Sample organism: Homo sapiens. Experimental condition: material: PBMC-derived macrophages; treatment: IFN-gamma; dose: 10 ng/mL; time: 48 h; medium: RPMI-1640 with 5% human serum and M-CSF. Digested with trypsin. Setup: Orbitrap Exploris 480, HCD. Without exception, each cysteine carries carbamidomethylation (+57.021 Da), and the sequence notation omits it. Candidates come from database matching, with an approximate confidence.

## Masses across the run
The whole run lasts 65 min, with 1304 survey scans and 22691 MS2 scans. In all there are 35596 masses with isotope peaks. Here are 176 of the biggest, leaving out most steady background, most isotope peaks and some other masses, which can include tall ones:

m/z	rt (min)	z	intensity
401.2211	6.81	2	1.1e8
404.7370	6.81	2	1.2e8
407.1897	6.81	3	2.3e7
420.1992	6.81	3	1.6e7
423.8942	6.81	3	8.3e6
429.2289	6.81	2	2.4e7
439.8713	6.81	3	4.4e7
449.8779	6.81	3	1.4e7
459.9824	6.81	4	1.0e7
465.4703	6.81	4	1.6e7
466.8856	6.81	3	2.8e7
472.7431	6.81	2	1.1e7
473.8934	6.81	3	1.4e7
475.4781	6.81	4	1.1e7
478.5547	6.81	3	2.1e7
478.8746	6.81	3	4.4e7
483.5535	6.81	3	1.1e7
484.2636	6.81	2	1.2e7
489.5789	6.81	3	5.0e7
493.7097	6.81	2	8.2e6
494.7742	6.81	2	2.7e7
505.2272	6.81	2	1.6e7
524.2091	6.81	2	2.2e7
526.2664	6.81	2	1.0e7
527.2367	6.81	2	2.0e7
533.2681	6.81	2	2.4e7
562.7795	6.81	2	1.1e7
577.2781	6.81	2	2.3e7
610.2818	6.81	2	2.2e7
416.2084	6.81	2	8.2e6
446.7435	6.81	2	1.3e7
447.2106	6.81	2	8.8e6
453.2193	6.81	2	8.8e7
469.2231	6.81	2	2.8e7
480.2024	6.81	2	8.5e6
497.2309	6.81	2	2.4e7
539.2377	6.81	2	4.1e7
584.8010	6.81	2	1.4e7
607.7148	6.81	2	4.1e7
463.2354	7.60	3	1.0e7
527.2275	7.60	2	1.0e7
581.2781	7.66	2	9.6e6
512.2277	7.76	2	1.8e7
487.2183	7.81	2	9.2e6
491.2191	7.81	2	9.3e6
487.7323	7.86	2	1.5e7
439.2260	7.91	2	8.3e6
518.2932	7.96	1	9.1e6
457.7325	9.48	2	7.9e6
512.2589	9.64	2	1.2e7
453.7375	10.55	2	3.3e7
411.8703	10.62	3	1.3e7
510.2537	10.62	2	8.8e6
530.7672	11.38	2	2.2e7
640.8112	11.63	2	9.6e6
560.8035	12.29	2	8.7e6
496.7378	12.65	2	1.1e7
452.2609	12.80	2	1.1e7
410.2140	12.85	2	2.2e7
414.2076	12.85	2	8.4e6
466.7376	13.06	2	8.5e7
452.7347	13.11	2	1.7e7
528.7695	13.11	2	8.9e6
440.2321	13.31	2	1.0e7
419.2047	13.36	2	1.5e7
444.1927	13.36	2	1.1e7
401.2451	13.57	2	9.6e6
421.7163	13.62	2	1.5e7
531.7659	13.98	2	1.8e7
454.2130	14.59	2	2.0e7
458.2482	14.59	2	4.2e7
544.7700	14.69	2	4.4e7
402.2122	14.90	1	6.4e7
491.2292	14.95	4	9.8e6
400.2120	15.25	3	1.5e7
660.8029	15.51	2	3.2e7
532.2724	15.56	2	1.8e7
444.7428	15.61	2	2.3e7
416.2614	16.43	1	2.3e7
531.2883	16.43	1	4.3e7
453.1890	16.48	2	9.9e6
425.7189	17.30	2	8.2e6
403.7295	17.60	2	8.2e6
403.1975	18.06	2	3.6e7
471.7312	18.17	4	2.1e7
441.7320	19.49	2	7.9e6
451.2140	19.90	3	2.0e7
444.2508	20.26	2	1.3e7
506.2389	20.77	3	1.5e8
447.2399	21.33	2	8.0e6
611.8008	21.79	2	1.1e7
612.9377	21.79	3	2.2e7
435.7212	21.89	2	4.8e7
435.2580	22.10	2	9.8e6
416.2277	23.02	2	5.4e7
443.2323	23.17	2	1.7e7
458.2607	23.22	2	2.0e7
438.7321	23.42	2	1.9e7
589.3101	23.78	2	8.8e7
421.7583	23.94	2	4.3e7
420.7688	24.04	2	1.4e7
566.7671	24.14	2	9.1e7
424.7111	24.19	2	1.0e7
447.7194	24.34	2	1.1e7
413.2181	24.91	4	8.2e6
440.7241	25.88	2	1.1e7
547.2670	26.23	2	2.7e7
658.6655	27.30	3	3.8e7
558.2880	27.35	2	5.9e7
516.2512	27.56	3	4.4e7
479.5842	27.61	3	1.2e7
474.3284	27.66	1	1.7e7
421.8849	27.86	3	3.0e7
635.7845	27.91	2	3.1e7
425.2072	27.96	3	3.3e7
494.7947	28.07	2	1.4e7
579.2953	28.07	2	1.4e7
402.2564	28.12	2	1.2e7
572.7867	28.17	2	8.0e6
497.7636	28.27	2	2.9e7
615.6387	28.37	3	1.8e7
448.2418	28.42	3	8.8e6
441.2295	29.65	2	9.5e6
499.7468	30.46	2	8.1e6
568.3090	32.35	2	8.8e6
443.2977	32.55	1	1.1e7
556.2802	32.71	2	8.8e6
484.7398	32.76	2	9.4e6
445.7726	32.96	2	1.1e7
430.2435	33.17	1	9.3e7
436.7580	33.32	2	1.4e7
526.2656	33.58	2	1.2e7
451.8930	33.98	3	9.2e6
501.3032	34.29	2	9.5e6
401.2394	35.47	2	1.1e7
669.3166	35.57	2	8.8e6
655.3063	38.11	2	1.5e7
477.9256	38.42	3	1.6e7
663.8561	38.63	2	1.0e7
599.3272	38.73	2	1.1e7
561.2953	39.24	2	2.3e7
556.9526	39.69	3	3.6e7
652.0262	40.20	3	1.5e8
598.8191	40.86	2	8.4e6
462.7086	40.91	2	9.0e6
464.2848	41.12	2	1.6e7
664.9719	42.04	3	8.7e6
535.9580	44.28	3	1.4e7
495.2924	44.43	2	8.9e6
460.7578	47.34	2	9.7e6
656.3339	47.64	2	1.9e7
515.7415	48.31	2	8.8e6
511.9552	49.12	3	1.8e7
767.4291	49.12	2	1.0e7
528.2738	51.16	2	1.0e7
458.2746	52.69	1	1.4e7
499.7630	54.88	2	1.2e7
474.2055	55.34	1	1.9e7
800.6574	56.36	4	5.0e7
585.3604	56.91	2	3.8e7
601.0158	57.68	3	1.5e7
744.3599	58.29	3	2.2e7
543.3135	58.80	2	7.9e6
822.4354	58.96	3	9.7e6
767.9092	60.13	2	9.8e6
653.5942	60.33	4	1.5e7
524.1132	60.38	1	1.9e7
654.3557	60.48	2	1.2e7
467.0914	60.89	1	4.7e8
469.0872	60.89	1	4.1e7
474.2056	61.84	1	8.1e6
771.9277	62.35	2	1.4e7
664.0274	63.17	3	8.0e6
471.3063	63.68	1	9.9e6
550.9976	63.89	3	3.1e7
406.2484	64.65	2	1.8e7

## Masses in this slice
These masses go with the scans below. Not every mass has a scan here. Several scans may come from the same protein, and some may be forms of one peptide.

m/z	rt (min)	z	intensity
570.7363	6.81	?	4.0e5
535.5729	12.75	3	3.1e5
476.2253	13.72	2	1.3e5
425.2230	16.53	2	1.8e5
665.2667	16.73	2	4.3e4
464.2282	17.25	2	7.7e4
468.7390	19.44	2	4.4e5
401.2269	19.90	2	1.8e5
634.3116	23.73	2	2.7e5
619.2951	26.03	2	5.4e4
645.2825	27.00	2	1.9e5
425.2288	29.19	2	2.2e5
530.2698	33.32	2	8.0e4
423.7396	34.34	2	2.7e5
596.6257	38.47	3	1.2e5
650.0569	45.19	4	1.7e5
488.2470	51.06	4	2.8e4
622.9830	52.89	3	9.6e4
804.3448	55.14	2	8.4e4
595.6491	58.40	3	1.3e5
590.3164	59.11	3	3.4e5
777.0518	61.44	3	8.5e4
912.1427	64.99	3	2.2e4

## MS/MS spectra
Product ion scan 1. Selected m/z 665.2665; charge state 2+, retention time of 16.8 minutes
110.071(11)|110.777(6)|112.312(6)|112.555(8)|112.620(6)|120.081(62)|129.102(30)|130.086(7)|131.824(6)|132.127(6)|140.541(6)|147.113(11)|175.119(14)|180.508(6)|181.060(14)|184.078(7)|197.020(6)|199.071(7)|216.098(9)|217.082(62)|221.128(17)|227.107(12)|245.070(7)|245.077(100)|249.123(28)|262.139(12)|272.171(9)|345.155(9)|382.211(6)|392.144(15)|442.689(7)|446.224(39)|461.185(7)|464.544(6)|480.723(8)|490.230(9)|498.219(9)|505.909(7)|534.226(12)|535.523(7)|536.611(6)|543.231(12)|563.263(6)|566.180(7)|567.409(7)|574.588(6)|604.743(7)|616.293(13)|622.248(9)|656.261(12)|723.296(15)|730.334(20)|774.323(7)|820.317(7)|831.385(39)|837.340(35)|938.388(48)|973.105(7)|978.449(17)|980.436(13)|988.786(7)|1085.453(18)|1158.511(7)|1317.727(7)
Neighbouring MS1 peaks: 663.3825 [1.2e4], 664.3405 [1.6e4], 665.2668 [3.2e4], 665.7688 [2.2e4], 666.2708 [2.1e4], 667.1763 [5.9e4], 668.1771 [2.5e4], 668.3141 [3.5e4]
Fragment annotation:
- 147.11: y1 +K
- 262.14: y2 +D
- 622.25: y5 +CP(ox)S
- 723.30: y6 +T
- 837.34: y7 +N
- 938.39: y8 +T
- 1085.45: y9 +F
- 543.23: y9++
- 245.08: b2 +DE
- 392.14: b3 +F
- 129.10: y1-H2O
- 130.09: y1-NH3
- 820.32: y7-NH3
- 461.19: y8-NH3++
- 534.23: y9-H2O++
- 217.08: a2
- 656.26: precursor-H2O++
- 216.10: internal TN
- 221.13: internal FT-CO
- 249.12: internal FT
- 120.08: Imm-F
Proposed sequence: DEFTNTCP(ox)SDK
P(correct): 0.60

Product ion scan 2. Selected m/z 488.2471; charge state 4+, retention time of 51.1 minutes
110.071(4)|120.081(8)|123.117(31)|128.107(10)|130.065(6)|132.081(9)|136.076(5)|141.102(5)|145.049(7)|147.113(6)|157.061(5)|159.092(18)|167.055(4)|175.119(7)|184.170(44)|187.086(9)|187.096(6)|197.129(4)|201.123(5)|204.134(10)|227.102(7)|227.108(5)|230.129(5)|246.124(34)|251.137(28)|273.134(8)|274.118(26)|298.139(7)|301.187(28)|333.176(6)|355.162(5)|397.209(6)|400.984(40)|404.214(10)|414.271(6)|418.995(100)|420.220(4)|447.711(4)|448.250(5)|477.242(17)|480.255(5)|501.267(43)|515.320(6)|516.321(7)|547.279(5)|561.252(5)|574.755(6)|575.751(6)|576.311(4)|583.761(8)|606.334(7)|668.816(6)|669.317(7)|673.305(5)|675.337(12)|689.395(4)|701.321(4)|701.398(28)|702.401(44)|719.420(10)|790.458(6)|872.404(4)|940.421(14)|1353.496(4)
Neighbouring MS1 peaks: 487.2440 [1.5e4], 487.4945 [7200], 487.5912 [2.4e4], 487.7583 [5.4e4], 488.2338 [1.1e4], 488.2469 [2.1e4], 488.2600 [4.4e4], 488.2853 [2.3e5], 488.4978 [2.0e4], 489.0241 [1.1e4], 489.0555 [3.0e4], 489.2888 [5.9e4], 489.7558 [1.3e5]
Fragment annotation:
- 147.11: y1 +K
- 204.13: y2 +G
- 333.18: y3 +E
- 404.21: y4 +A
- 501.27: y5 +P
- 251.14: y5++
- 940.42: b7
- 583.76: b9++ +PE
- 668.82: b11++ +IG
- 448.25: y9-H2O++
- 574.76: b9-H2O++
- 298.14: internal PAE
- 355.16: internal PAEG
- 397.21: internal PEIG
- 110.07: Imm-H
- 120.08: Imm-F
- 159.09: Imm-W
- 669.32: b11++ M+1
Proposed sequence: QFHFHGWPEIGIPAEGK
P(correct): 0.99
Likely interfering peptide: SDIDEIVLVGGSTR/3 at m/z 487.59, with y1 175.12, y4 420.22, y5 477.24, y6 576.31, b6 673.31, y7 689.40

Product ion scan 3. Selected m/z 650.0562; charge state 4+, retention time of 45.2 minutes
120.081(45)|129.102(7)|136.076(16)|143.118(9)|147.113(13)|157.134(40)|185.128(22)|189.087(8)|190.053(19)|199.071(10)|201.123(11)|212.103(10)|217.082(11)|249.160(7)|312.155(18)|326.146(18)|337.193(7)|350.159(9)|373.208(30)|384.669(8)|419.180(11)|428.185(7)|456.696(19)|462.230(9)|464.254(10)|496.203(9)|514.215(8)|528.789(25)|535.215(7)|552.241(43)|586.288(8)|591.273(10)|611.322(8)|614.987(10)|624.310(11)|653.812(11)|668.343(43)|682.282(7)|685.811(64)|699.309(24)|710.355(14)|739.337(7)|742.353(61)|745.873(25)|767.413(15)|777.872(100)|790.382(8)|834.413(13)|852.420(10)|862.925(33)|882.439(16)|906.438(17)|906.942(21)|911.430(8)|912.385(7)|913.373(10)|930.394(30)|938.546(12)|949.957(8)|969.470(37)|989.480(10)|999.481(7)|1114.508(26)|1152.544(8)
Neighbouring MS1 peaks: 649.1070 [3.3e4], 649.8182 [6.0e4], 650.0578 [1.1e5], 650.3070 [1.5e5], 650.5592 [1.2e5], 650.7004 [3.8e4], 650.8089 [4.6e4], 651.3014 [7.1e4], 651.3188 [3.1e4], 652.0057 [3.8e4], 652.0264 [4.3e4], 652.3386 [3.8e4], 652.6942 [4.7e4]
Fragment annotation:
- 147.11: y1 +K
- 373.21: y3 +PE
- 624.31: y5 +NH
- 739.34: y6 +D
- 852.42: y7 +L
- 989.48: y8 +H
- 1152.54: y9 +Y
- 685.81: y11++ +AM(ox)
- 742.35: y12++ +I
- 777.87: y13++ +A
- 834.41: y14++ +L
- 862.93: y15++ +G
- 906.44: y16++ +S
- 949.96: y17++ +S
- 212.10: b2 +PN
- 326.15: b3 +N
- 552.24: b5 +PE
- 699.31: b6 +F
- 930.39: b9 +SSG
- 1114.51: b11 +LA
- 129.10: y1-H2O
- 653.81: y11-CH4SO++
- 710.36: y12-CH4SO++
- 745.87: y13-CH4SO++
- 535.22: b5-NH3
- 682.28: b6-NH3
- 912.39: b9-H2O
- 913.37: b9-NH3
- 157.13: internal LA-CO
- 185.13: internal LA
- 120.08: Imm-F
- 136.08: Imm-Y
- 906.94: y16++ M+1
Proposed sequence: PNNPEFSSGLAIAM(ox)YHLDNHPEK
P(correct): 0.99

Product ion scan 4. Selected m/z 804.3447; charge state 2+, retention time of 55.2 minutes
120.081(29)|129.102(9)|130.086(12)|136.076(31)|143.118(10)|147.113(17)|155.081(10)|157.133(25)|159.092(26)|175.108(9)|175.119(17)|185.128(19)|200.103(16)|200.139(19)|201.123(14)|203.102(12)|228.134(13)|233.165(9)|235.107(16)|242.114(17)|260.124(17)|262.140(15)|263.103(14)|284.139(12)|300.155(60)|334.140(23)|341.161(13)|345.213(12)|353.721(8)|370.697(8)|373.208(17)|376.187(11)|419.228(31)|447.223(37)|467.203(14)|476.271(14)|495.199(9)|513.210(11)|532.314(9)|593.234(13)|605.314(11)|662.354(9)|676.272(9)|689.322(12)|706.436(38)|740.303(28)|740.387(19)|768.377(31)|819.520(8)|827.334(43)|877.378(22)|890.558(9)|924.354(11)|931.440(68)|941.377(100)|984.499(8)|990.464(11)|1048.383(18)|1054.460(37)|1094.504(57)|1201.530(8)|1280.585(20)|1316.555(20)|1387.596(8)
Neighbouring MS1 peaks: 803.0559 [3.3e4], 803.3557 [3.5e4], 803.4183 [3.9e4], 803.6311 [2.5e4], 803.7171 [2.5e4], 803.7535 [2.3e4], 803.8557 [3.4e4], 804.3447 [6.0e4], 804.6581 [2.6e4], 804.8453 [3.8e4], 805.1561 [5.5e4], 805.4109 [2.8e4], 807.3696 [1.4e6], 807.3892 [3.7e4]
Fragment annotation:
- 175.12: y1 +R
- 1048.38: y8
- 185.13: b2 +IA
- 300.16: b3 +D
- 447.22: b4 +F
- 157.13: a2
- 419.23: a4
- 120.08: Imm-F
Proposed sequence: IADFLNSFDM(diox)SCR
P(correct): 0.40

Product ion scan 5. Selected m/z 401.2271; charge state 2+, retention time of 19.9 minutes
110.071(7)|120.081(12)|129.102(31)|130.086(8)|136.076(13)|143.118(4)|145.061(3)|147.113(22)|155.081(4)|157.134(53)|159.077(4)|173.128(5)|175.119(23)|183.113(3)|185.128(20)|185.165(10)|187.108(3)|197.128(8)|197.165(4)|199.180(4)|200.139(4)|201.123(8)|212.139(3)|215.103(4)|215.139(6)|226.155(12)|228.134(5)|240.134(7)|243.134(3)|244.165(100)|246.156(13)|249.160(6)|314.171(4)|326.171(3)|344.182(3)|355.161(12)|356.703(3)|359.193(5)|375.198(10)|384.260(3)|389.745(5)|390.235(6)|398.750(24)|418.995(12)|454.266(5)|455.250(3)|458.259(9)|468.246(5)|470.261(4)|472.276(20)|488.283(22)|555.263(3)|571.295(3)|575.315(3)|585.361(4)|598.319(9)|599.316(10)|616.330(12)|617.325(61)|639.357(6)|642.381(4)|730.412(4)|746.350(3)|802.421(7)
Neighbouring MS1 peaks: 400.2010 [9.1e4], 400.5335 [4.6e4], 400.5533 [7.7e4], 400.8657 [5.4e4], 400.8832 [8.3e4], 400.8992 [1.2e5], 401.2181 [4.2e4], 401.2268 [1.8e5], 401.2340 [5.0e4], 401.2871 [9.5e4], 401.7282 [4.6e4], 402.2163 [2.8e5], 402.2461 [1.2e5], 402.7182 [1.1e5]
Fragment annotation:
- 175.12: y1 +R
- 246.16: y2 +A
- 375.20: y3 +E
- 488.28: y4 +L
- 617.33: y5 +E
- 730.41: y6 +L
- 185.13: b2 +AL
- 314.17: b3 +E
- 599.32: y5-H2O
- 356.70: y6-H2O++
- 157.13: a2
Proposed sequence: ALELEAR
P(correct): 0.99
Likely interfering peptide: KLTELGTVDPK/3 at m/z 400.90, with y1 147.11, y2 244.17, y3 359.19, y4 458.26, b4 472.28, b5 585.36, y6 616.33, b6 642.38

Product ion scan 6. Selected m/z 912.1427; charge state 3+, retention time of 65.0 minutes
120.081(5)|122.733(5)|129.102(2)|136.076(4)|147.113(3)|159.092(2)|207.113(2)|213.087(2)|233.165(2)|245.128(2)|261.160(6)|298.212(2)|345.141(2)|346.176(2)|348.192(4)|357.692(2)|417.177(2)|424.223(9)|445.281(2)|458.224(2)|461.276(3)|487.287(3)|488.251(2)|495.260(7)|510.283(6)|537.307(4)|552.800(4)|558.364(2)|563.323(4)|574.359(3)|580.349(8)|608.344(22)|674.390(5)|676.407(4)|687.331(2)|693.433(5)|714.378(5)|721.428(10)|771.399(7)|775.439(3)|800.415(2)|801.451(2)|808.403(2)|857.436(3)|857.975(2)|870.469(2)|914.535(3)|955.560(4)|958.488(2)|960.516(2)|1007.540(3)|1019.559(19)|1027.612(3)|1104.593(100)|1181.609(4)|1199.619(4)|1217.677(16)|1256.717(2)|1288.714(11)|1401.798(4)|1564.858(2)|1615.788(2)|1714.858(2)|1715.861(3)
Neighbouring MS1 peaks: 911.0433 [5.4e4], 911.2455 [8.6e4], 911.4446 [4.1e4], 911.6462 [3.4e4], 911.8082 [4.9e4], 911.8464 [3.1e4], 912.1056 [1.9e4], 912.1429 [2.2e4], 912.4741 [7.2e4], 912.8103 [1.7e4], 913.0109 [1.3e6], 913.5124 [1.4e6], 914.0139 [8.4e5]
Fragment annotation:
- 147.11: y1 +K
- 674.39: y6
- 775.44: y7 +T
- 1019.56: y9 +PF
- 510.28: y9++
- 1199.62: b10
- 1615.79: b14
- 808.40: b14++
- 1714.86: b15 +V
- 129.10: y1-H2O
- 955.56: y9-CH4SO
- 1181.61: b10-H2O
- 120.08: Imm-F
- 159.09: Imm-W
- 1715.86: b15 M+1
Proposed sequence: LVSQLHFTSWPDFGVPFTPIGM(ox)LK isolated at M+1
P(correct): 0.80
Runners-up: LVSQLHFTSWPDFGVPFTP(ox)IGMLK isolated at M+1 0.10
Same sequence; the site is what is uncertain.

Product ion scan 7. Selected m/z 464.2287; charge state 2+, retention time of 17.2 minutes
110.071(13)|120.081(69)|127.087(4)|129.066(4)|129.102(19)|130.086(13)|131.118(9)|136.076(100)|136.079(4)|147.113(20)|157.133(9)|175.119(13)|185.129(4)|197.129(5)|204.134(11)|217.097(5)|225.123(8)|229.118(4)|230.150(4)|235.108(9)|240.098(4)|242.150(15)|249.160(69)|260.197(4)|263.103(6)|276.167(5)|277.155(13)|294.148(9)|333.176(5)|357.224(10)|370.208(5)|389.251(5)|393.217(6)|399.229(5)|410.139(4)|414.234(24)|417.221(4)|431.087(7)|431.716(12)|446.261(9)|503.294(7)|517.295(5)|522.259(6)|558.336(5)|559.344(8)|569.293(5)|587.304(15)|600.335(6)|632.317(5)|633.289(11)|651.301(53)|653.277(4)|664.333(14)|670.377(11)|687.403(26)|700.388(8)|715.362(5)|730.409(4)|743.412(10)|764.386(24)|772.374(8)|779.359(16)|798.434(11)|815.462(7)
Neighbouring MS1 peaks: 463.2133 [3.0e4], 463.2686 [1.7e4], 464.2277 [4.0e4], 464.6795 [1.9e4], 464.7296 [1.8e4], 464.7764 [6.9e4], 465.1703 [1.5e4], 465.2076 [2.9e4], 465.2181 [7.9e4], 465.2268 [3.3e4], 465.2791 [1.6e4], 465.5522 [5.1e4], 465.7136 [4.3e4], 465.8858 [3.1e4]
Fragment annotation:
- 147.11: y1 +K
- 294.15: y2 +M(ox)
- 393.22: y3 +V
- 522.26: y4 +E
- 651.30: y5 +E
- 764.39: y6 +L
- 277.16: b2 +YL
- 129.10: y1-H2O
- 130.09: y1-NH3
- 230.15: y2-CH4SO
- 587.30: y5-CH4SO
- 633.29: y5-H2O
- 700.39: y6-CH4SO
- 249.16: a2
- 136.08: Imm-Y
Proposed sequence: YLEEVM(ox)K
P(correct): 0.98
Likely interfering peptide: IQQIIEGK/2 at m/z 464.78, with y2 204.13, b2 242.15, y3 333.18, b3 370.21, y4 446.26, y5 559.34, y6 687.40, y7 815.46

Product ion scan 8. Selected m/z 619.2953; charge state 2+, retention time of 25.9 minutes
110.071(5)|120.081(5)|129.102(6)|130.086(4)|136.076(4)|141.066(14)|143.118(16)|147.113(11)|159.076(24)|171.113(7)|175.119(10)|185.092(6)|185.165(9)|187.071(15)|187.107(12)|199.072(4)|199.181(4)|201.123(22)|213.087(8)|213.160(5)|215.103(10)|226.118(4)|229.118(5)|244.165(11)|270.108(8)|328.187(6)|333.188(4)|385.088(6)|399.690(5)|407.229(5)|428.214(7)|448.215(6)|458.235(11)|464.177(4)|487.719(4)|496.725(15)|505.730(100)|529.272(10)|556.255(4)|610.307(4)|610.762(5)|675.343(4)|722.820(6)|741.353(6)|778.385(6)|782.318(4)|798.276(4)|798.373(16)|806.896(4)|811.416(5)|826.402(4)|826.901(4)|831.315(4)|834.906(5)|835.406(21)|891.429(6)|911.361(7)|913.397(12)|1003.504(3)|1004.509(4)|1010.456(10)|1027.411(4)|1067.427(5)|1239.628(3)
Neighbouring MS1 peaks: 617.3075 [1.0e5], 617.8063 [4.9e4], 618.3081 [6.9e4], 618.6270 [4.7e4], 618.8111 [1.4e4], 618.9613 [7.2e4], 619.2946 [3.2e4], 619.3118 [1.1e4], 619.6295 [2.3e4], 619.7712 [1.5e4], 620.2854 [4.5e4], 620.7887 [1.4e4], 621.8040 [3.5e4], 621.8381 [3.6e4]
Fragment annotation: nothing assigned
Proposed sequence: no confident match

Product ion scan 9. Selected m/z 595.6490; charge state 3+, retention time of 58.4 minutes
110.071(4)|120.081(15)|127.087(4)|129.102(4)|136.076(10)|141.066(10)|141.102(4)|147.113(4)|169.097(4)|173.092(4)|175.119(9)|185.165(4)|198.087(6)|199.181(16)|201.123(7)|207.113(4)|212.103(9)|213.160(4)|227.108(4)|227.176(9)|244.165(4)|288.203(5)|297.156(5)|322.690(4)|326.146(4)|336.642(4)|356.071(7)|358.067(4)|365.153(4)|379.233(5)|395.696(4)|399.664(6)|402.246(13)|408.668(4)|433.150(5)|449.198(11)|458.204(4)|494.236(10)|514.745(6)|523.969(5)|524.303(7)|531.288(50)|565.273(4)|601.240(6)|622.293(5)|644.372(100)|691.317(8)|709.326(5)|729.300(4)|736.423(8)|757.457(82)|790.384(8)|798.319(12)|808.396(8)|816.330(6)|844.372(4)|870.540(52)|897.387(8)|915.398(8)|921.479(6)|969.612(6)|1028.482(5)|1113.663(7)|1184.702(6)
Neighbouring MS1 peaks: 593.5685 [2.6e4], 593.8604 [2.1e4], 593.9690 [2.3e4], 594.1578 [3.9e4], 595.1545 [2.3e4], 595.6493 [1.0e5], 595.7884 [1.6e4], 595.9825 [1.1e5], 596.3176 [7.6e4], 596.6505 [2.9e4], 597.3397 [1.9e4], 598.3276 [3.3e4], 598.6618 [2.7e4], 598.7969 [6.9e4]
Fragment annotation:
- 175.12: y1 +R
- 288.20: y2 +L
- 402.25: y3 +N
- 531.29: y4 +E
- 644.37: y5 +L
- 322.69: y5++
- 757.46: y6 +L
- 379.23: y6++
- 870.54: y7 +I
- 969.61: y8 +V
- 1113.66: y10 +GS
- 1184.70: y11 +A
- 601.24: b6
- 729.30: b8 +AG
- 816.33: b9 +S
- 915.40: b10 +V
- 1028.48: b11 +I
- 798.32: b9-H2O
- 897.39: b10-H2O
- 185.17: internal VI-CO
- 199.18: internal IL-CO
- 213.16: internal VI
- 227.18: internal IL
Proposed sequence: ACANP(ox)AAGSVILLENLR
P(correct): 0.35

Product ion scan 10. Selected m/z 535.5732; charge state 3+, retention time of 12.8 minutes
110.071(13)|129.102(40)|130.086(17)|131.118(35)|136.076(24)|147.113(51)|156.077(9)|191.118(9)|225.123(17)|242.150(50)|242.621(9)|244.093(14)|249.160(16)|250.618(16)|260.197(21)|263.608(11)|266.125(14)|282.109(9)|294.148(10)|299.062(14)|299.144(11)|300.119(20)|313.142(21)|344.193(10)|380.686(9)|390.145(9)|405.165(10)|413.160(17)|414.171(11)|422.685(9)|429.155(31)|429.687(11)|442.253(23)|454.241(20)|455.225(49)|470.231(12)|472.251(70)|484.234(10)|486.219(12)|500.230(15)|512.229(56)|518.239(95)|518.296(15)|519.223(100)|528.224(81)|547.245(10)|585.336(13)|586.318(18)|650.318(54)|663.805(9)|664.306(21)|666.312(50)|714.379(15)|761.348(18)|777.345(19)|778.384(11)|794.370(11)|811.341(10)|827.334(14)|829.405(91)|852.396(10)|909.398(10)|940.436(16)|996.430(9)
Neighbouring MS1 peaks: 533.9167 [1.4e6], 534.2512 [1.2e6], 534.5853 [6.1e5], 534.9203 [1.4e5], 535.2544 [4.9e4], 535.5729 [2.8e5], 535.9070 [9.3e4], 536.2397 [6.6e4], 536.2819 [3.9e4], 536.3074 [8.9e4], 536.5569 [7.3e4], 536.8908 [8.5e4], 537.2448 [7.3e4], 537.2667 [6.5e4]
Fragment annotation:
- 147.11: y1 +K
- 260.20: y2 +L
- 666.31: y6
- 794.37: y7 +Q
- 909.40: y8 +D
- 547.25: y10++ +PS
- 266.13: b3 +AGH
- 413.16: b4 +M(ox)
- 512.23: b5 +V
- 811.34: b8 +PSD
- 996.43: b10 +QG
- 129.10: y1-H2O
- 130.09: y1-NH3
- 777.35: y7-NH3
- 484.23: a5
- 110.07: Imm-H
Proposed sequence: AGHM(ox)VPSDQGDM(diox)ALK
P(correct): 0.85

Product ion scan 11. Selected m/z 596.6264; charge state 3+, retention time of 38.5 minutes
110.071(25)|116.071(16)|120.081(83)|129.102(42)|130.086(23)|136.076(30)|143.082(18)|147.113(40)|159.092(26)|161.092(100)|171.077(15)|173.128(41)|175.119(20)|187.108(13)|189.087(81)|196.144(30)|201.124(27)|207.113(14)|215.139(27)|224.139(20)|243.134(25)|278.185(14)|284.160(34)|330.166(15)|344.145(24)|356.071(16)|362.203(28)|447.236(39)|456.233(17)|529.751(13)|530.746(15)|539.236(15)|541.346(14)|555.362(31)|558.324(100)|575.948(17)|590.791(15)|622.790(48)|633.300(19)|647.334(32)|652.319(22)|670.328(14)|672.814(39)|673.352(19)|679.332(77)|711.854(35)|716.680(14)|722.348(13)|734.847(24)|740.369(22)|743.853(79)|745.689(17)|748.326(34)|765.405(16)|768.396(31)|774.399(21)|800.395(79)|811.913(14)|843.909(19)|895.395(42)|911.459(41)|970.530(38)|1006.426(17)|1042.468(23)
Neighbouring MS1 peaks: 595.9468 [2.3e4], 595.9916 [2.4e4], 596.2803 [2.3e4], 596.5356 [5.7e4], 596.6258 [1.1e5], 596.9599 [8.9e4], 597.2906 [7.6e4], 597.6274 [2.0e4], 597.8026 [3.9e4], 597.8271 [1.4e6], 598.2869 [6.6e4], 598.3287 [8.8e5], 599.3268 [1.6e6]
Fragment annotation:
- 147.11: y1 +K
- 362.20: y3 +SQ
- 558.32: y5 +PV
- 673.35: y6 +D
- 774.40: y7 +T
- 911.46: y8 +H
- 456.23: y8++
- 529.75: y9++ +M(ox)
- 622.79: y10++ +W
- 679.33: y11++ +L
- 743.85: y12++ +E
- 800.40: y13++ +L
- 843.91: y14++ +S
- 189.09: b2 +TS
- 129.10: y1-H2O
- 130.09: y1-NH3
- 590.79: y10-CH4SO++
- 647.33: y11-CH4SO++
- 670.33: y11-H2O++
- 711.85: y12-CH4SO++
- 734.85: y12-H2O++
- 768.40: y13-CH4SO++
- 811.91: y14-CH4SO++
- 171.08: b2-H2O
- 284.16: b3-H2O
- 161.09: a2
- 173.13: internal SL-CO
- 187.11: internal VS
- 201.12: internal SL
- 215.14: internal LE-CO
- 243.13: internal LE
- 330.17: internal SLE
- 110.07: Imm-H
- 159.09: Imm-W
Proposed sequence: TSLELWM(ox)HTDPVSQK
P(correct): 0.99

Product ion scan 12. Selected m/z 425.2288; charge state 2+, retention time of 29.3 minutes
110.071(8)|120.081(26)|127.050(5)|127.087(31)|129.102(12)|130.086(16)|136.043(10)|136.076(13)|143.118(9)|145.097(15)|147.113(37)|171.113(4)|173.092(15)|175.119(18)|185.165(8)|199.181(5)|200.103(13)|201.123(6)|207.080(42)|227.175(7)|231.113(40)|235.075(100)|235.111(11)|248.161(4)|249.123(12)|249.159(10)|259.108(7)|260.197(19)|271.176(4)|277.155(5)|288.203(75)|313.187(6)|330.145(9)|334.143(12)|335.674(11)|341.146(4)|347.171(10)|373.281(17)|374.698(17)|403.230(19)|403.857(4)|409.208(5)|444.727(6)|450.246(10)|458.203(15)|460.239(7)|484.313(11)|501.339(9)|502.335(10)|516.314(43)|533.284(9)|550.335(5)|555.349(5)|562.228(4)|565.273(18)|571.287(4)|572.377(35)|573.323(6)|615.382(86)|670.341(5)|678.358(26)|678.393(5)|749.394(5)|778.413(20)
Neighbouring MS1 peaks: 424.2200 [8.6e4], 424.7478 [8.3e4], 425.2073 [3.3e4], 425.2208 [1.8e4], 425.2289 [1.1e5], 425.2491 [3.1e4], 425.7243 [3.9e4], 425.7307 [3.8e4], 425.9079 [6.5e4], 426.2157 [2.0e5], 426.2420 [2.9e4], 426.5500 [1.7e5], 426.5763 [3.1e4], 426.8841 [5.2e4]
Fragment annotation:
- 175.12: y1 +R
- 288.20: y2 +L
- 403.23: y3 +D
- 516.31: y4 +L
- 615.38: y5 +V
- 778.41: y6 +M(diox)
- 235.08: b2 +AM(diox)
- 334.14: b3 +V
- 271.18: y2-NH3
- 207.08: a2
Proposed sequence: AM(diox)VLDLR
P(correct): 0.90

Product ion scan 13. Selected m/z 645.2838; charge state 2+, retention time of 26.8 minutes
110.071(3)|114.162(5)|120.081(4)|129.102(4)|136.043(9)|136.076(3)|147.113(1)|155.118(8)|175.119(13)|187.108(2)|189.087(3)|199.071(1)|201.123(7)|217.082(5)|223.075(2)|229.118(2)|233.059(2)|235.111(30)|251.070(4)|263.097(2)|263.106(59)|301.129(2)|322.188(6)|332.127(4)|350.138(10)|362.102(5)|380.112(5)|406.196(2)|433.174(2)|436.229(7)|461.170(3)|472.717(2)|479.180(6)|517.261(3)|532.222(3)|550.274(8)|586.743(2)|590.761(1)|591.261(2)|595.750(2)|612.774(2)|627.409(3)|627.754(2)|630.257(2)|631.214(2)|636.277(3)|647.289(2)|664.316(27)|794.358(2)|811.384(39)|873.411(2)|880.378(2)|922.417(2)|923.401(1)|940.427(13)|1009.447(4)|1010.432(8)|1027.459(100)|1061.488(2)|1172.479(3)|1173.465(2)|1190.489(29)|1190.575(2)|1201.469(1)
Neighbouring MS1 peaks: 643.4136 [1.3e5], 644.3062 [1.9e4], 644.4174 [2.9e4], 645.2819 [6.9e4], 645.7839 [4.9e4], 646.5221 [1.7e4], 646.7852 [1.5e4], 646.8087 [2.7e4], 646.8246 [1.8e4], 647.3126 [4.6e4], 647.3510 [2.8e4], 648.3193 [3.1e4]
Fragment annotation:
- 175.12: y1 +R
- 811.38: y6
- 406.20: y6++
- 940.43: y7 +E
- 1027.46: y8 +S
- 263.11: b2 +FD
- 350.14: b3 +S
- 479.18: b4 +E
- 794.36: y6-NH3
- 922.42: y7-H2O
- 923.40: y7-NH3
- 1009.45: y8-H2O
- 1010.43: y8-NH3
- 332.13: b3-H2O
- 461.17: b4-H2O
- 235.11: a2
- 636.28: precursor-H2O++
- 189.09: internal SE-CO
- 199.07: internal SE-H2O
- 217.08: internal SE
- 120.08: Imm-F
- 136.08: Imm-Y
Proposed sequence: FDSEYERMGR
P(correct): 0.90

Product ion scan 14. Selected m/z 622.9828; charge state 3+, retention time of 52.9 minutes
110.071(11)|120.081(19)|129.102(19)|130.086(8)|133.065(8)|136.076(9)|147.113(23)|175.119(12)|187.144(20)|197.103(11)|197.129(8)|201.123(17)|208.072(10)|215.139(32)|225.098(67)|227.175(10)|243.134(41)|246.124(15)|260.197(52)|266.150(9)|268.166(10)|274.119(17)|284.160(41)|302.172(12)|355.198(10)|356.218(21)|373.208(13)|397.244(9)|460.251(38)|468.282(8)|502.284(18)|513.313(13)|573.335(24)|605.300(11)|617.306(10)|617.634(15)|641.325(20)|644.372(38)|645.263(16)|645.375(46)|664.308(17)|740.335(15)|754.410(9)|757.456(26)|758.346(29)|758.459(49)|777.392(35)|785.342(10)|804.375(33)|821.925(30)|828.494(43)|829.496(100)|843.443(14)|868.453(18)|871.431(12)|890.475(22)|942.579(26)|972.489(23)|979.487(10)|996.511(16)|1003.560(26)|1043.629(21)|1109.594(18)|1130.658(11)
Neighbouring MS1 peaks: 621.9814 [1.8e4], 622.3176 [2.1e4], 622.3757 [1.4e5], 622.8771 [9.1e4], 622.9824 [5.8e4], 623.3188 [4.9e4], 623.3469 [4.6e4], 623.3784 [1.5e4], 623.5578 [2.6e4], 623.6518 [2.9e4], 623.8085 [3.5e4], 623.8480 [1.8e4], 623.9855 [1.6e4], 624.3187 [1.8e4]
Fragment annotation:
- 147.11: y1 +K
- 260.20: y2 +L
- 641.33: y5 +HED
- 754.41: y6 +L
- 868.45: y7 +N
- 996.51: y8 +Q
- 1109.59: y9 +L
- 821.93: y14++
- 225.10: b2 +SH
- 645.26: b6
- 758.35: b7 +L
- 871.43: b8 +L
- 804.38: b14++
- 129.10: y1-H2O
- 130.09: y1-NH3
- 979.49: y8-NH3
- 740.34: b7-H2O
- 605.30: b11-NH3++
- 197.10: a2
- 617.31: precursor-NH3+++
- 110.07: Imm-H
- 120.08: Imm-F
Proposed sequence: SHGFDTLLQNLHEDLK
P(correct): 0.99

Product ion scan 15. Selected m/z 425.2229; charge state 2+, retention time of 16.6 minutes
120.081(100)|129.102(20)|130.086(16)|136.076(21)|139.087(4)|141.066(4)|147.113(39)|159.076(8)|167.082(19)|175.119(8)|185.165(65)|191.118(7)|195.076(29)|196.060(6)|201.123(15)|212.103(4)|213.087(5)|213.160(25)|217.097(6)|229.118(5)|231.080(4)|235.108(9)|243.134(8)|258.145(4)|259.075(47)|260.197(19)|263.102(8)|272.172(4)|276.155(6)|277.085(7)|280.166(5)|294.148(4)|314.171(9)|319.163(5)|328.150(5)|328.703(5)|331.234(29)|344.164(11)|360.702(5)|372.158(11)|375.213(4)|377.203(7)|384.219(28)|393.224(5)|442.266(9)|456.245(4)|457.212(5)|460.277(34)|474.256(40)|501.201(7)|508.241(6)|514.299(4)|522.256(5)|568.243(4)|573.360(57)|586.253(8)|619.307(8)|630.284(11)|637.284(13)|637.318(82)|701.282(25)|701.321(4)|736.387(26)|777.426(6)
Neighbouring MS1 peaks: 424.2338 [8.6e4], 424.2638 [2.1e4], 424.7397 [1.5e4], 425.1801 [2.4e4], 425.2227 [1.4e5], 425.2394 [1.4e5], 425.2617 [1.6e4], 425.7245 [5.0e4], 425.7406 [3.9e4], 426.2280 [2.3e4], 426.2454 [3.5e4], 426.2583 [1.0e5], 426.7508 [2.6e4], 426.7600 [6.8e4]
Fragment annotation:
- 147.11: y1 +K
- 260.20: y2 +L
- 331.23: y3 +A
- 460.28: y4 +E
- 573.36: y5 +I
- 360.70: y6++ +M(ox)
- 277.09: b2 +EM(ox)
- 129.10: y1-H2O
- 130.09: y1-NH3
- 442.27: y4-H2O
- 328.70: y6-CH4SO++
- 213.09: b2-CH4SO
- 259.08: b2-H2O
- 372.16: b3-H2O
- 501.20: b4-H2O
- 393.22: precursor-CH4SO++
- 314.17: internal IEA
Proposed sequence: EM(ox)IEALK
P(correct): 0.90
Runners-up: EM(ox)LELAK 0.05
More than one peptide fits the precursor and some of the fragments.
Likely interfering peptide: IVYPTEK/2 at m/z 425.24, with b2 213.16, y2 276.16, y3 377.20, y4 474.26, y5 637.32, y6 736.39

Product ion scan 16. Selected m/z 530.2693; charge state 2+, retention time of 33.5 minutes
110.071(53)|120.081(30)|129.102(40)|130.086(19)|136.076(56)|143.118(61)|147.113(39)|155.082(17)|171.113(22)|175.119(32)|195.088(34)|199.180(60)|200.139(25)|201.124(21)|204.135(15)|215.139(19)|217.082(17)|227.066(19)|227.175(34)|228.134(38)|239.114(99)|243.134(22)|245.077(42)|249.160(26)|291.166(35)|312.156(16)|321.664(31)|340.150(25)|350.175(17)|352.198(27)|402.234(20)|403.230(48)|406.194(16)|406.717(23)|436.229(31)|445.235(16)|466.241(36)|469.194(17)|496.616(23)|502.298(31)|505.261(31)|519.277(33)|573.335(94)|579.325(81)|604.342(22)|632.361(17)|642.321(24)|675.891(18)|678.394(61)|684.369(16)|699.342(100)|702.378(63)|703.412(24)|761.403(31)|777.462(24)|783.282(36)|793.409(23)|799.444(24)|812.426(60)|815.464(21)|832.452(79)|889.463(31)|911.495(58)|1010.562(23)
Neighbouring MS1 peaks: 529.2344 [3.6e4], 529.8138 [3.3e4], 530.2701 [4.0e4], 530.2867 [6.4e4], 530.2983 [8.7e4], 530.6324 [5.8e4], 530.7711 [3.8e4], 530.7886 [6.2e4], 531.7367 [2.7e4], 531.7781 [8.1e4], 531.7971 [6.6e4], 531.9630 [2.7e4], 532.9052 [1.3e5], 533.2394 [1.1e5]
Fragment annotation:
- 175.12: y1 +R
- 403.23: y3 +VE
- 502.30: y4 +V
- 573.34: y5 +A
- 702.38: y6 +E
- 815.46: y7 +L
- 245.08: b2 +ED
- 684.37: y6-H2O
- 227.07: b2-H2O
- 340.15: b3-H2O
- 469.19: b4-H2O
- 217.08: a2
Proposed sequence: EDLEAVVER
P(correct): 0.99

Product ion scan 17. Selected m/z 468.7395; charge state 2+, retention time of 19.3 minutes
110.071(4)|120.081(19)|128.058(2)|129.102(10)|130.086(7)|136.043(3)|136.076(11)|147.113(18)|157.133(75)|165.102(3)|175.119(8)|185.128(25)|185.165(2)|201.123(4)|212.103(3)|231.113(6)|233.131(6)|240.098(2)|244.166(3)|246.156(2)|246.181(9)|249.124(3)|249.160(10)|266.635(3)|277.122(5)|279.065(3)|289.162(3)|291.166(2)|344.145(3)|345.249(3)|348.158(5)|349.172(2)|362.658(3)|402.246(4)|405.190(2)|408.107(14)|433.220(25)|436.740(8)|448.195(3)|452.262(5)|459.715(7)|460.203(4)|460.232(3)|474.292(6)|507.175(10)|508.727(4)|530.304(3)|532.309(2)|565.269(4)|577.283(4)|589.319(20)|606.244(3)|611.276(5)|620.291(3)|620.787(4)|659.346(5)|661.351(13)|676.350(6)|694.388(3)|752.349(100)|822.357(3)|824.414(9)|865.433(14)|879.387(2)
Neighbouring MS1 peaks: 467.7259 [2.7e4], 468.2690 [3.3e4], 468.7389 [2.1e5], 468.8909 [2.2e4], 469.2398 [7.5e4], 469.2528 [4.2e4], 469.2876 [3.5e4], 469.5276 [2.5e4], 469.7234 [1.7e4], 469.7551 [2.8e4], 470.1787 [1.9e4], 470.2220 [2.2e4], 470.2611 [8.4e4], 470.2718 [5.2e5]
Fragment annotation:
- 147.11: y1 +K
- 246.18: y2 +V
- 345.25: y3 +V
- 474.29: y4 +E
- 589.32: y5 +D
- 752.35: y6 +M(diox)
- 865.43: y7 +L
- 433.22: y7++
- 185.13: b2 +AL
- 348.16: b3 +M(diox)
- 129.10: y1-H2O
- 130.09: y1-NH3
- 157.13: a2
- 277.12: internal LM(diox)
- 279.07: internal M(diox)D
- 344.15: internal DEV
- 408.11: internal M(diox)DE
- 507.18: internal M(diox)DEV
Proposed sequence: ALM(diox)DEVVK
P(correct): 0.90

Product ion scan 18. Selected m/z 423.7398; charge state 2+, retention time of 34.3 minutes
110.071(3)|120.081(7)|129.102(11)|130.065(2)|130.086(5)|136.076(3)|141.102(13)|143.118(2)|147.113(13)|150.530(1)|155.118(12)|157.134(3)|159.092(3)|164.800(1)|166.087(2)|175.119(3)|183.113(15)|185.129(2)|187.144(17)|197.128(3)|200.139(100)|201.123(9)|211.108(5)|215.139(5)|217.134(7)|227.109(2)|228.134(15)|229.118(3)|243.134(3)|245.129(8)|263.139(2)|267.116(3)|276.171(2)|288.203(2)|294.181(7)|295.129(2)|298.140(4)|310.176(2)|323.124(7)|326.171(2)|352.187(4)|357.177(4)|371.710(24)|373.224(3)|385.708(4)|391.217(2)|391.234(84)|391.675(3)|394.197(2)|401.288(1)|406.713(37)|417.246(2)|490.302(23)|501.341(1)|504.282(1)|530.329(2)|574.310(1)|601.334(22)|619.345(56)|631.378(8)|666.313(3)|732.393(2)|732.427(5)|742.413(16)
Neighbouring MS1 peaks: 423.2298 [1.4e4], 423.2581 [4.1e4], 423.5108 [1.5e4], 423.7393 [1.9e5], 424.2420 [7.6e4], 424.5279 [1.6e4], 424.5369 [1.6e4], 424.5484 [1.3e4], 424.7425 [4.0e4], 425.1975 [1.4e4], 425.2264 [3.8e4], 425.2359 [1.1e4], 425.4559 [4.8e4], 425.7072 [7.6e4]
Fragment annotation:
- 147.11: y1 +K
- 294.18: y2 +F
- 391.23: y3 +P
- 490.30: y4 +V
- 619.35: y5 +E
- 310.18: y5++
- 732.43: y6 +I
- 228.13: b2 +NI
- 357.18: b3 +E
- 129.10: y1-H2O
- 130.09: y1-NH3
- 276.17: y2-H2O
- 373.22: y3-H2O
- 601.33: y5-H2O
- 211.11: b2-NH3
- 200.14: a2
- 197.13: internal VP
- 201.12: internal EV-CO
- 215.14: internal IE-CO
- 217.13: internal PF-CO
- 229.12: internal EV
- 243.13: internal IE
- 245.13: internal PF
- 326.17: internal EVP
- 120.08: Imm-F
Proposed sequence: NIEVPFK
P(correct): 0.99

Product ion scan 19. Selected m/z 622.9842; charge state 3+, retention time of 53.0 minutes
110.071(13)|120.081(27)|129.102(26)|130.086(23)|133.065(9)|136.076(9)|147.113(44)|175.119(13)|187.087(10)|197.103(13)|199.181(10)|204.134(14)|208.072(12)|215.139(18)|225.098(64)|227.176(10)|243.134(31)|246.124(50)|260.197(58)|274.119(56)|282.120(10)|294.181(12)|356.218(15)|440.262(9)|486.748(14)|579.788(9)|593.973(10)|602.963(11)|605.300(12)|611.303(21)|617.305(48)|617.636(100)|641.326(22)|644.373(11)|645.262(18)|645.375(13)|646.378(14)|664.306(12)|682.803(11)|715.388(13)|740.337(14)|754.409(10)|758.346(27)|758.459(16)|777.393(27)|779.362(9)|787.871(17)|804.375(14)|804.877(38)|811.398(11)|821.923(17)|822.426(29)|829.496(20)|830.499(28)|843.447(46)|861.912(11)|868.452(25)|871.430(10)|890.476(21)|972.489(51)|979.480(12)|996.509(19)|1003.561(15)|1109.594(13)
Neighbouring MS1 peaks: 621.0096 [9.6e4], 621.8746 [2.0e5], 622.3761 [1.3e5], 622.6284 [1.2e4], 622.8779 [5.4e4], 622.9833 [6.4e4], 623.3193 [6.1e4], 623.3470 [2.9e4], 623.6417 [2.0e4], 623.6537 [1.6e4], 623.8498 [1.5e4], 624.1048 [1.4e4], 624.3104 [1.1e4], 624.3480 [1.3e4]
Same precursor as scan 14 and at about the same time. Shared peaks include that scan's y1, y2, y5, y6, y7, y8, y9 and y14++.
Fragment annotation:
- 147.11: y1 +K
- 260.20: y2 +L
- 641.33: y5 +HED
- 754.41: y6 +L
- 868.45: y7 +N
- 996.51: y8 +Q
- 1109.59: y9 +L
- 821.92: y14++
- 593.97: y15+++ +H
- 225.10: b2 +SH
- 282.12: b3 +G
- 645.26: b6 +FDT
- 758.35: b7 +L
- 871.43: b8 +L
- 804.38: b14++
- 129.10: y1-H2O
- 130.09: y1-NH3
- 979.48: y8-NH3
- 740.34: b7-H2O
- 605.30: b11-NH3++
- 197.10: a2
- 617.31: precursor-NH3+++
- 110.07: Imm-H
- 120.08: Imm-F
- 617.64: precursor-NH3+++ M+1
- 822.43: y14++ M+1
Proposed sequence: SHGFDTLLQNLHEDLK
P(correct): 0.99

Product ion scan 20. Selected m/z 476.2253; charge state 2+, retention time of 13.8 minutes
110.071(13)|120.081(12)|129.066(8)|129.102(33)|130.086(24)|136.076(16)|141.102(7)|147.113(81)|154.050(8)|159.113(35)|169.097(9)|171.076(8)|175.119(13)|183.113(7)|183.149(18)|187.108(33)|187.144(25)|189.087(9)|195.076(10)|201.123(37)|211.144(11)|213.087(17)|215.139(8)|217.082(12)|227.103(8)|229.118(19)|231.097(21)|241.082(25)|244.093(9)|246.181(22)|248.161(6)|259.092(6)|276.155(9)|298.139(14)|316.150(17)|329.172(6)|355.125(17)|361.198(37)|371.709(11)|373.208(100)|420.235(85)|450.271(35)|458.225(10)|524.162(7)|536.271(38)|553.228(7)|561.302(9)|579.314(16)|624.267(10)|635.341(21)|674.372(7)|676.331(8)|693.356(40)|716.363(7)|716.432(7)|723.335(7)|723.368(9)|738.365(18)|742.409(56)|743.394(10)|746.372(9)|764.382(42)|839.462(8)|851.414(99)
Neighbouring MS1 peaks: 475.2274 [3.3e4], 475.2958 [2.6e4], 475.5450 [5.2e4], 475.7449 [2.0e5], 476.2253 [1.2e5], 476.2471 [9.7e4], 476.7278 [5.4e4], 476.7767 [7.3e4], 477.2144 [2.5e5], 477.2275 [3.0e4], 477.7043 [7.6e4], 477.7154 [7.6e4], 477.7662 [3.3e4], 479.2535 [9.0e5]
Fragment annotation:
- 147.11: y1 +K
- 246.18: y2 +V
- 450.27: y4 +GF
- 579.31: y5 +E
- 693.36: y6 +N
- 259.09: b2 +EE
- 129.10: y1-H2O
- 130.09: y1-NH3
- 561.30: y5-H2O
- 676.33: y6-NH3
- 241.08: b2-H2O
- 355.13: b3-H2O
- 231.10: a2
- 120.08: Imm-F
Proposed sequence: EENEGFVK
P(correct): 0.99
Likely interfering peptide: VSEVYPEK/2 at m/z 475.74, with b2 187.11, y2 276.16, b3 316.15, y3 373.21, y4 536.27, y5 635.34, y6 764.38, y7 851.41

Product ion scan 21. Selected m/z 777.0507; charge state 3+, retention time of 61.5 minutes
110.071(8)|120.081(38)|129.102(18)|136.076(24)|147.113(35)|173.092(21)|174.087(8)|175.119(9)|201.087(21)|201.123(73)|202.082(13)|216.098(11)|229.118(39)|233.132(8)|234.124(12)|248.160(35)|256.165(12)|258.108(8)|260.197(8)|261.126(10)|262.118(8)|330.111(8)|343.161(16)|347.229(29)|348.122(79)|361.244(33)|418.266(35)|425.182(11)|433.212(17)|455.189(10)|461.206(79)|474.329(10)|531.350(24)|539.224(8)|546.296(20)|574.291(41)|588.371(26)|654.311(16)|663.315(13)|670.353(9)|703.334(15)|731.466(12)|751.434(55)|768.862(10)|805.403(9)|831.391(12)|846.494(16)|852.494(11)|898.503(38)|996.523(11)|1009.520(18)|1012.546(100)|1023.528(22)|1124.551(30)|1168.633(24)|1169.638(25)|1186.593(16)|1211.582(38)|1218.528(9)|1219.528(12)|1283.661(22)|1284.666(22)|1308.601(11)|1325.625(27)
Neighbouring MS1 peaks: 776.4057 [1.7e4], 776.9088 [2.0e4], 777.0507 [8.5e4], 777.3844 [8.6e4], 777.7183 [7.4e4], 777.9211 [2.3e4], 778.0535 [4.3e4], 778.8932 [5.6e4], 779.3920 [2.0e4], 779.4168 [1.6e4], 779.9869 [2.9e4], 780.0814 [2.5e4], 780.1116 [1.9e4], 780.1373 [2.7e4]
Fragment annotation:
- 147.11: y1 +K
- 248.16: y2 +T
- 361.24: y3 +L
- 474.33: y4 +I
- 588.37: y5 +N
- 751.43: y6 +Y
- 898.50: y7 +F
- 1012.55: y8 +N
- 1168.63: y10 +GV
- 1283.66: y11 +D
- 201.09: b2 +AE
- 348.12: b3 +M(ox)
- 461.21: b4 +I
- 574.29: b5 +I
- 703.33: b6 +E
- 831.39: b7 +Q
- 1218.53: b11
- 129.10: y1-H2O
- 805.40: y14-NH3++
- 330.11: b3-H2O
- 173.09: a2
- 433.21: a4
- 546.30: a5
- 216.10: internal NT
- 233.13: internal M(ox)I-CO
- 234.12: internal NF-CO
- 258.11: internal EQ
- 261.13: internal M(ox)I
- 262.12: internal NF
- 425.18: internal NFY
- 539.22: internal NFYN
- 120.08: Imm-F
- 136.08: Imm-Y
- 1169.64: y10 M+1
- 1219.53: b11 M+1
- 1284.67: y11 M+1
Proposed sequence: AEM(ox)IIEQNTDGVNFYNILTK
P(correct): 0.99

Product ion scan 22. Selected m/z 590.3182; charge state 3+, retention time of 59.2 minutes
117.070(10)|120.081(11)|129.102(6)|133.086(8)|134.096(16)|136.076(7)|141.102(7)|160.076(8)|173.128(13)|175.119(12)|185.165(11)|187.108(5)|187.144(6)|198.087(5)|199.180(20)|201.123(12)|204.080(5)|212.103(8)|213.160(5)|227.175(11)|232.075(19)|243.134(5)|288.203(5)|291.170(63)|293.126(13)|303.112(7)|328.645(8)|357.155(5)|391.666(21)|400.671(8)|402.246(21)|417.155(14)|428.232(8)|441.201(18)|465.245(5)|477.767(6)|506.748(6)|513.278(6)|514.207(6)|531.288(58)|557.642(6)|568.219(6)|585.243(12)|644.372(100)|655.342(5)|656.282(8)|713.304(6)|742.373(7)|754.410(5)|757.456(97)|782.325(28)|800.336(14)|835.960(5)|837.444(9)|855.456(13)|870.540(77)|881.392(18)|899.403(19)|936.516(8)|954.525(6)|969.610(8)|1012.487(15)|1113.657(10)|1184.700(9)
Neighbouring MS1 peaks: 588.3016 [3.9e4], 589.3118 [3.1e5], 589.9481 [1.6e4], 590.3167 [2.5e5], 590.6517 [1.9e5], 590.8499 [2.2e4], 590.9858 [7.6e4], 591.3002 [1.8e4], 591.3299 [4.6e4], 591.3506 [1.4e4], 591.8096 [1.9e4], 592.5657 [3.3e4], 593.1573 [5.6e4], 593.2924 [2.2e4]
Fragment annotation:
- 175.12: y1 +R
- 288.20: y2 +L
- 402.25: y3 +N
- 531.29: y4 +E
- 644.37: y5 +L
- 757.46: y6 +L
- 870.54: y7 +I
- 969.61: y8 +V
- 1113.66: y10 +GS
- 1184.70: y11 +A
- 232.08: b2 +AC
- 303.11: b3 +A
- 417.16: b4 +N
- 514.21: b5 +P
- 585.24: b6 +A
- 656.28: b7 +A
- 713.30: b8 +G
- 800.34: b9 +S
- 899.40: b10 +V
- 1012.49: b11 +I
- 513.28: y4-H2O
- 568.22: b6-NH3
- 782.33: b9-H2O
- 881.39: b10-H2O
- 204.08: a2
- 185.17: internal VI-CO
- 187.11: internal SV
- 199.18: internal IL-CO
- 212.10: internal NP
- 213.16: internal VI
- 227.18: internal IL
- 243.13: internal LE
Proposed sequence: ACANPAAGSVILLENLR
P(correct): 0.99

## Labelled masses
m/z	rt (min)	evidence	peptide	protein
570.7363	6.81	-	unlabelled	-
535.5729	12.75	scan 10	AGHM(ox)VPSDQGDM(diox)ALK	SCPEP1
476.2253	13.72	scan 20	EENEGFVK	SPAG9
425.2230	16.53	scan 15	EM(ox)IEALK	IFIT3 (or a close relative)
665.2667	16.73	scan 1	DEFTNTCP(ox)SDK (uncertain)	CLIC4, if the peptide is right
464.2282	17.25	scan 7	YLEEVM(ox)K	PGM3
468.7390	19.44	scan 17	ALM(diox)DEVVK	PGK1
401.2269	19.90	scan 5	ALELEAR	TNFAIP2
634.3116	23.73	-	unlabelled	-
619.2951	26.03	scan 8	unlabelled	-
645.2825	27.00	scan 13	FDSEYERMGR	MATR3
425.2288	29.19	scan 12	AM(diox)VLDLR	PSME2
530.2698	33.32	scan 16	EDLEAVVER	TNFAIP2
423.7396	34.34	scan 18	NIEVPFK	ACO1
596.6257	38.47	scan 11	TSLELWM(ox)HTDPVSQK	NCSTN
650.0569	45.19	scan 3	PNNPEFSSGLAIAM(ox)YHLDNHPEK	IFIT3
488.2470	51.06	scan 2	QFHFHGWPEIGIPAEGK	PTPRE
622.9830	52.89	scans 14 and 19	SHGFDTLLQNLHEDLK	TNFAIP2
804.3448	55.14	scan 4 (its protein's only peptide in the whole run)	IADFLNSFDM(diox)SCR (only a guess)	BRK1, if the peptide is right (rests on one peptide)
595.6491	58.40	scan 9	ACANP(ox)AAGSVILLENLR (only a guess)	PGK1, if the peptide is right
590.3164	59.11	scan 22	ACANPAAGSVILLENLR	PGK1
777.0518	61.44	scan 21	AEM(ox)IIEQNTDGVNFYNILTK	SCPEP1
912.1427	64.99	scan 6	LVSQLHFTSWPDFGVPFTPIGM(ox)LK isolated at M+1 (site uncertain)	PTPRE

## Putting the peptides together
- Scans 2 and 6: 2 peptides of Receptor-type tyrosine-protein phosphatase epsilon (PTPRE, P23469). These scans cover residues 292-315 and 589-605 of its 700 residues.
- Scans 3 and 15: 2 peptides of Interferon-induced protein with tetratricopeptide repeats 3 (IFIT3, O14879). These scans cover residues 167-189 and 305-311 of its 490 residues. 1 of the peptides could also come from a close relative.
- Scans 5, 14, 16 and 19: 3 peptides of Tumor necrosis factor alpha-induced protein 2 (TNFAIP2, Q03169). These scans cover residues 226-234, 335-341 and 459-474 of its 654 residues.
- Scans 10 and 21: 2 peptides of Retinoid-inducible serine carboxypeptidase (SCPEP1, Q9HB40). These scans cover residues 256-275 and 429-443 of its 452 residues.
- Scans 17 and 22: 2 peptides of Phosphoglycerate kinase 1 (PGK1, P00558). These scans cover residues 107-123 and 354-361 of its 417 residues. Scan 9 may belong here too.